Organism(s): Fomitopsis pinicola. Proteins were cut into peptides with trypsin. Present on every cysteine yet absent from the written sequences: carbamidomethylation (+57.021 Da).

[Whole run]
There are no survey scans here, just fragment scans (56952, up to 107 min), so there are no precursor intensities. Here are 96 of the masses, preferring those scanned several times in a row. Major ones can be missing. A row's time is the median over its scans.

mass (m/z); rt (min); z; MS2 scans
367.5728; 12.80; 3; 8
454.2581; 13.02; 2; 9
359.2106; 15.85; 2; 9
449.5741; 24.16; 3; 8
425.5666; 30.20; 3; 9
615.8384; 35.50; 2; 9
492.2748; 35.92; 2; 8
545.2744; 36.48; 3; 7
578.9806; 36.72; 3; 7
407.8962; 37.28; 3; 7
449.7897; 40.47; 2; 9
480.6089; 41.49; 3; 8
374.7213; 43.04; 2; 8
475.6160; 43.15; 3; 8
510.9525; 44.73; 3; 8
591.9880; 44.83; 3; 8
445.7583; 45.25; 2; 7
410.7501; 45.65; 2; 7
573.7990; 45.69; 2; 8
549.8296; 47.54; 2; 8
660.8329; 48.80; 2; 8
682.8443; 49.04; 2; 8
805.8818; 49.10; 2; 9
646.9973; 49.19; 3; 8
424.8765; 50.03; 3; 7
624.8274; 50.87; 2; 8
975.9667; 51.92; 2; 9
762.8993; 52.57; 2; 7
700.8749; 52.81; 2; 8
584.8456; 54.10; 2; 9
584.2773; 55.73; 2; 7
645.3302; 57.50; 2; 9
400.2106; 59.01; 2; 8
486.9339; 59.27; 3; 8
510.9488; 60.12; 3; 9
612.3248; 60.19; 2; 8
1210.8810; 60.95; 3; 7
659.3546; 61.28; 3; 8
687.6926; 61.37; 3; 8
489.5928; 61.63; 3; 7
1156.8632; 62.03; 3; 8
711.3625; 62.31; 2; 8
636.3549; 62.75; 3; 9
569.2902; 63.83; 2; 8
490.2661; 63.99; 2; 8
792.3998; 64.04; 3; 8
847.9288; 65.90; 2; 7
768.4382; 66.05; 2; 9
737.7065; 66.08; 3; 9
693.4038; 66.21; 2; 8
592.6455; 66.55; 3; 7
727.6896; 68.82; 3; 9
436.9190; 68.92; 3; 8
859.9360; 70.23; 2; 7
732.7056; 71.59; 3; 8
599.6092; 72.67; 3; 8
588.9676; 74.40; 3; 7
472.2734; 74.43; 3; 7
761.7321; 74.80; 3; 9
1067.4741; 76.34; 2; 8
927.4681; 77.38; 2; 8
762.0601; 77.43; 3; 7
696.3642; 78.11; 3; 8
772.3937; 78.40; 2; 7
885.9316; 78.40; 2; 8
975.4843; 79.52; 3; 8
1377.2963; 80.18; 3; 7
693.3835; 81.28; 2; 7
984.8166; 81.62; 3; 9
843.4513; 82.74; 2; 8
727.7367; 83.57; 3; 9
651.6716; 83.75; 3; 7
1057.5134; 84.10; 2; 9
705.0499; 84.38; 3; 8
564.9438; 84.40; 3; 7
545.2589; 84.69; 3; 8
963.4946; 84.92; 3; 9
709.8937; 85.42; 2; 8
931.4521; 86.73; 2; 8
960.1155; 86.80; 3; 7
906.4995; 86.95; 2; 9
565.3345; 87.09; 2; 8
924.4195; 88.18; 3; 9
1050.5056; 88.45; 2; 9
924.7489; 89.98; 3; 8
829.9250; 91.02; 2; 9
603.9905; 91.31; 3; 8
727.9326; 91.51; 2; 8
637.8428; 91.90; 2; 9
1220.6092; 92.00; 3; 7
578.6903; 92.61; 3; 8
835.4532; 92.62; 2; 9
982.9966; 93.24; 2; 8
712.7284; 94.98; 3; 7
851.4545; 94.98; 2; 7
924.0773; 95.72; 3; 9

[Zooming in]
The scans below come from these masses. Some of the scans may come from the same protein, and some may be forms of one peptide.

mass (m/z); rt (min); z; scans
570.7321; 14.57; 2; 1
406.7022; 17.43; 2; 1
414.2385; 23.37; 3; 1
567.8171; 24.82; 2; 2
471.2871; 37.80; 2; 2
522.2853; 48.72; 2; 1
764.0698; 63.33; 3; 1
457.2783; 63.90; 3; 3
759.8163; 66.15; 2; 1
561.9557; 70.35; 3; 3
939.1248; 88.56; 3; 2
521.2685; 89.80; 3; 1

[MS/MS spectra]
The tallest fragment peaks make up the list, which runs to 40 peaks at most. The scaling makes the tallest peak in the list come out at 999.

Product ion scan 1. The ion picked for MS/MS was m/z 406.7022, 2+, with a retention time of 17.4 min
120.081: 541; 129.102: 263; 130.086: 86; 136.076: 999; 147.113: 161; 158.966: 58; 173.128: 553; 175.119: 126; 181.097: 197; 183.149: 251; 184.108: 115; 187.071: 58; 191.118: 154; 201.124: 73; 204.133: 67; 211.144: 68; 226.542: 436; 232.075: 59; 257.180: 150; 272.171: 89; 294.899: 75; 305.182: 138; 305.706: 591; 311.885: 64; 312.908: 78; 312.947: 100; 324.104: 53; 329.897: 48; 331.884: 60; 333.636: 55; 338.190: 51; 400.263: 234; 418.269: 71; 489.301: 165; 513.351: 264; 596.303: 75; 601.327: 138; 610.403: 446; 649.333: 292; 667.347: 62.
First choice: YCALGTK (confident, 98%)
What each peak is: 147.113 y1, 305.182 y3, 418.269 y4, 489.301 y5, 649.333 y6, 324.104 b2, 129.102 y1-H2O, 130.086 y1-NH3, 201.124 y4-NH3(2+), 136.076 Imm-Y

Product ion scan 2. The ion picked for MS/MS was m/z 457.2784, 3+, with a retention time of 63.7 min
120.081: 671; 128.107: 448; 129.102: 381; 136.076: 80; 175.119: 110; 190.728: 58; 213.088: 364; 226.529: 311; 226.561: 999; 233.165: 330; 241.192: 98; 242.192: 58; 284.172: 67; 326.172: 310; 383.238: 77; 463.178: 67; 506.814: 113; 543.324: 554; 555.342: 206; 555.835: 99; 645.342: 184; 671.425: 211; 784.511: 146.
First choice: LFPDILKPTAVR (confident, 99%)
What each peak is: 175.119 y1, 543.324 y5, 671.425 y6, 784.511 y7, 506.814 y9(2+), 555.342 y10(2+), 233.165 a2, 326.172 int PDI, 120.081 Imm-F

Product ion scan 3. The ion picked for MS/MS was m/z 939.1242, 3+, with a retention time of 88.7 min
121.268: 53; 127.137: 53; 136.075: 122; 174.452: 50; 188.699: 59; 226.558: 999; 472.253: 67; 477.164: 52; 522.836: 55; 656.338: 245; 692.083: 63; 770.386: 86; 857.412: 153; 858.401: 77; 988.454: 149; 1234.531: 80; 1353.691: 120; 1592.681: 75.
First choice: SGITTNAIAPALIEETNMMSNPSPEAR (possible, 60%)
What each peak is: 472.253 y4, 656.338 y6, 770.386 y7, 857.412 y8, 988.454 y9, 1592.681 y14

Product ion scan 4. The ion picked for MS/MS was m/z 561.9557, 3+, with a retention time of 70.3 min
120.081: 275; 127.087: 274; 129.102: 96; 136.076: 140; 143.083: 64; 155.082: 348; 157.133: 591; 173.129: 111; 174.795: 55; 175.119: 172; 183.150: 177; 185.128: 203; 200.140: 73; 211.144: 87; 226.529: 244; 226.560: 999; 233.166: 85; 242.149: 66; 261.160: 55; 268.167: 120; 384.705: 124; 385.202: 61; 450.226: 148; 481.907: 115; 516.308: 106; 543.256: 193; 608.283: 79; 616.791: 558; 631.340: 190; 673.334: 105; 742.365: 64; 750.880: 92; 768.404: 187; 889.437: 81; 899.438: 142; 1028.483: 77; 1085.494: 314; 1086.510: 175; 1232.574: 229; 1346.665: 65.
First choice: ALGPLFGEMHDEIVR (confident, 99%)
What each peak is: 175.119 y1, 516.308 y4, 631.340 y5, 768.404 y6, 384.705 y6(2+), 899.438 y7, 450.226 y7(2+), 1028.483 y8, 1085.494 y9, 543.256 y9(2+), 1232.574 y10, 616.791 y10(2+), 673.334 y11(2+), 185.128 b2, 242.149 b3, 608.283 y10-NH3(2+), 157.133 a2, 127.087 int GP-CO, 155.082 int GP, 183.150 int PL-CO, 211.144 int PL, 233.166 int LF-CO, 261.160 int LF, 268.167 int LGP, 120.081 Imm-F

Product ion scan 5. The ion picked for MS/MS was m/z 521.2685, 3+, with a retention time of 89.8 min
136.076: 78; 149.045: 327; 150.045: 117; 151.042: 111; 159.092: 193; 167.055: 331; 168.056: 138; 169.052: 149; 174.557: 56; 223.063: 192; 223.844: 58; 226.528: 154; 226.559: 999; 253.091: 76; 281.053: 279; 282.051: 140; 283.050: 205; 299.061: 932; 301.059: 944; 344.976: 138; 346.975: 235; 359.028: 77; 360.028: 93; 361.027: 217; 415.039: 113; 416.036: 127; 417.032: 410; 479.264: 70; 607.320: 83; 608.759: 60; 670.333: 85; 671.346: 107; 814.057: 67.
First choice: HDLLQWVYQFGR (probable, 90%)
What each peak is: 670.333 y5, 253.091 b2, 479.264 b4, 607.320 b5, 136.076 Imm-Y, 159.092 Imm-W

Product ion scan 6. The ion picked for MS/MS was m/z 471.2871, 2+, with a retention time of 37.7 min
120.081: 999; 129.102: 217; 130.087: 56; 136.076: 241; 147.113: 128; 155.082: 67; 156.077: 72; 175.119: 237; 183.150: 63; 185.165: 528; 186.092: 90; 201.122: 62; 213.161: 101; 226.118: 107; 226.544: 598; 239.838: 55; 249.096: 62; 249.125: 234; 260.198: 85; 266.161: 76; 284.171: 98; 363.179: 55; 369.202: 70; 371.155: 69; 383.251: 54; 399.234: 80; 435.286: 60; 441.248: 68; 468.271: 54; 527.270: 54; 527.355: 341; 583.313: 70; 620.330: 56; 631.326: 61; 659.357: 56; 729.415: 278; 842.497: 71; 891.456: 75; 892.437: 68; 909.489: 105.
First choice: VLSDPAVLK (confident, 99%)
What each peak is: 147.113 y1, 260.198 y2, 527.355 y5, 729.415 y7, 842.497 y8, 213.161 b2, 583.313 b6, 129.102 y1-H2O, 130.087 y1-NH3, 185.165 a2, 371.155 int SDPA

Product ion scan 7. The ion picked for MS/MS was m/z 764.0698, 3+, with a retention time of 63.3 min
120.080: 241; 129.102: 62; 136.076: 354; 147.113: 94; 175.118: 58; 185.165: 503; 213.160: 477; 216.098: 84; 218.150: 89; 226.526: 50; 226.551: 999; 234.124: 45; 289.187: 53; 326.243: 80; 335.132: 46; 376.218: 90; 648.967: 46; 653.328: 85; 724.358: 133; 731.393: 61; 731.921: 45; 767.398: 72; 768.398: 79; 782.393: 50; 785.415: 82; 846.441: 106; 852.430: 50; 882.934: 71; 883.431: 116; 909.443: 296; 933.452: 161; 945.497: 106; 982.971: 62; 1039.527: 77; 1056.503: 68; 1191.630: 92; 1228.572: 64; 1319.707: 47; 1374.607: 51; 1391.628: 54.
First choice: VLLVTSDNEQFVVDKEVAER (confident, 99%)
What each peak is: 175.118 y1, 731.393 y6, 846.441 y7, 945.497 y8, 1191.630 y10, 1319.707 y11, 882.934 y15(2+), 933.452 y16(2+), 982.971 y17(2+), 1039.527 y18(2+), 213.160 b2, 326.243 b3, 185.165 a2, 120.080 Imm-F, 883.431 y15(2+)+i
Probable second peptide in the scan: IVNTASAAGIYGNFGQANYSAAK [z=3] - 147.113 y1, 218.150 y2, 289.187 y3, 376.218 y4, 653.328 y6, 724.358 y7, 785.415 b9, 909.443 y9, 1056.503 y10

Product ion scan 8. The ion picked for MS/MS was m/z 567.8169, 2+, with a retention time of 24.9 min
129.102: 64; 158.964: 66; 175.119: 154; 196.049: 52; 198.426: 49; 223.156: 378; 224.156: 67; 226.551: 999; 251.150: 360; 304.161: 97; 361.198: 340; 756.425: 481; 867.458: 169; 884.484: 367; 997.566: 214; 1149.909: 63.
First choice: HLQPIIEER (confident, 99%)
What each peak is: 175.119 y1, 304.161 y2, 756.425 y6, 884.484 y7, 997.566 y8, 251.150 b2, 867.458 y7-NH3, 361.198 b3-H2O, 223.156 a2

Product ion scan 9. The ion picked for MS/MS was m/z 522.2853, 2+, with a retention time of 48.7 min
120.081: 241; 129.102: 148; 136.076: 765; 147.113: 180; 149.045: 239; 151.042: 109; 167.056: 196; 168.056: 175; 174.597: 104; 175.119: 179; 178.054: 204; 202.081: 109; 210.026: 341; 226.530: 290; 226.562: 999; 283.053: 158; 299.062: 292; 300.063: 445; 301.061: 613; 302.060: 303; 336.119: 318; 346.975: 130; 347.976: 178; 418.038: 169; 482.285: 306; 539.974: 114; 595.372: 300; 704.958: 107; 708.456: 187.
First choice: DGYLLGLHR (confident, 99%)
What each peak is: 175.119 y1, 482.285 y4, 595.372 y5, 708.456 y6, 336.119 b3, 136.076 Imm-Y

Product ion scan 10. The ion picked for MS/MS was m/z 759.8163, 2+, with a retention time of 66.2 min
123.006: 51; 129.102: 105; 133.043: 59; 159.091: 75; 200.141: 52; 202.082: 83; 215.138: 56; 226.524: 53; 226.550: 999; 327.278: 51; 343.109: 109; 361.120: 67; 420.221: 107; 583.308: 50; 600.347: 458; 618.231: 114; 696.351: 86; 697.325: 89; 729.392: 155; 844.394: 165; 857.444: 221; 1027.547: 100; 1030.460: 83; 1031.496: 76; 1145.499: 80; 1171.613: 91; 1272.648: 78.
First choice: DGNSDWFNYSTGR (probable, 90%)
What each peak is: 420.221 y4, 697.325 y6, 844.394 y7, 1145.499 y9, 159.091 Imm-W
Probable second peptide in the scan: EACWAISNATSGGLQEPSQIR [z=3] - 361.120 b3, 600.347 y5, 618.231 b5, 729.392 y6, 857.444 y7, 1027.547 y9, 1272.648 y12

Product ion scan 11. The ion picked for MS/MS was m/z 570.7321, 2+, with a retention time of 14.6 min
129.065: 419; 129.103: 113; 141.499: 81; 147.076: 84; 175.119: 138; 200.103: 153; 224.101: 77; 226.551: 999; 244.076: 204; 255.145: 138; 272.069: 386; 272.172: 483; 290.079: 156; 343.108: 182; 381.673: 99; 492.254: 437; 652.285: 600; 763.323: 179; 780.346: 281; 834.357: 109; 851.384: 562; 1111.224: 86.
First choice: ECAQCGYPR (confident, 99%)
What each peak is: 175.119 y1, 272.172 y2, 492.254 y4, 652.285 y5, 780.346 y6, 851.384 y7, 290.079 b2, 255.145 y2-NH3, 763.323 y6-NH3, 834.357 y7-NH3, 272.069 b2-H2O, 343.108 b3-H2O, 200.103 int AQ

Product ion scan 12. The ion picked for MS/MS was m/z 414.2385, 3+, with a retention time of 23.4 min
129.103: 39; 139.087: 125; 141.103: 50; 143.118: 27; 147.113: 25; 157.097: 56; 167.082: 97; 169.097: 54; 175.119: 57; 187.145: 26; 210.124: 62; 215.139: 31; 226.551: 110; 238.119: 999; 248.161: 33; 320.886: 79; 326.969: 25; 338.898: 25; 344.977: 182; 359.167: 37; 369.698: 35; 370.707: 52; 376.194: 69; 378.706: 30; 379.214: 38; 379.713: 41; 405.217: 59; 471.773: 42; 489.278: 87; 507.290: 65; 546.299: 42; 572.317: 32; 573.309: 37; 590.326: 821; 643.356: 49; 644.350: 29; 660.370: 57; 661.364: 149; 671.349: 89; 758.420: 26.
First choice: GGLAAQLRPETK (probable, 90%)
What each peak is: 147.113 y1, 248.161 y2, 471.773 y8(2+), 507.290 y9(2+), 129.103 y1-H2O, 210.124 b3-H2O

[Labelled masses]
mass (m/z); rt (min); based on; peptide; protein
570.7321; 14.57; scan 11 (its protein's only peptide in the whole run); ECAQCGYPR; Ribosomal protein L37 (A0A165RJV8) (rests on one peptide)
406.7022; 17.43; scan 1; YCALGTK; Cytochrome P450 (S8EBB4)
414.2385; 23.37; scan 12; GGLAAQLRPETK; DUF1682-domain-containing protein (S8EFJ4)
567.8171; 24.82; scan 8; HLQPIIEER; Cytochrome P450 (S8EBB4)
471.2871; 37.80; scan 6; VLSDPAVLK; DUF1682-domain-containing protein (S8EFJ4)
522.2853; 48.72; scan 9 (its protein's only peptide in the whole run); DGYLLGLHR; Triacylglycerol lipase (A0A165QNR6) (rests on one peptide)
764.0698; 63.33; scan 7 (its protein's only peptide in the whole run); VLLVTSDNEQFVVDKEVAER; E3 ubiquitin ligase complex SCF subunit (A0A165RY72) (rests on one peptide)
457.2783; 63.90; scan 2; LFPDILKPTAVR; Cytochrome P450 (S8EBB4)
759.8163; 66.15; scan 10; DGNSDWFNYSTGR; DUF1682-domain-containing protein (S8EFJ4)
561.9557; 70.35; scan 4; ALGPLFGEMHDEIVR; Cytochrome P450 (S8EBB4)
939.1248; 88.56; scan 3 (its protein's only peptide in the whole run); SGITTNAIAPALIEETNMMSNPSPEAR (uncertain); 3-oxoacyl-[acyl-carrier-protein] reductase (A0A165TXY3), if the peptide is right (rests on one peptide)
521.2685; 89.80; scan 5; HDLLQWVYQFGR; DUF1682-domain-containing protein (S8EFJ4)

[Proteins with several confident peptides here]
- Scans 1, 2, 4 and 8: 4 peptides of Cytochrome P450 (FOMPIDRAFT_1118911, S8EBB4, Fomitopsis schrenkii). These scans cover residues 111-125, 189-200, 215-223 and 329-335 of its 472 residues.
- Scans 5, 6, 10 and 12: 4 peptides of DUF1682-domain-containing protein (FOMPIDRAFT_1142145, S8EFJ4, Fomitopsis schrenkii). These scans cover residues 93-105, 121-132, 223-231 and 299-310 of its 382 residues.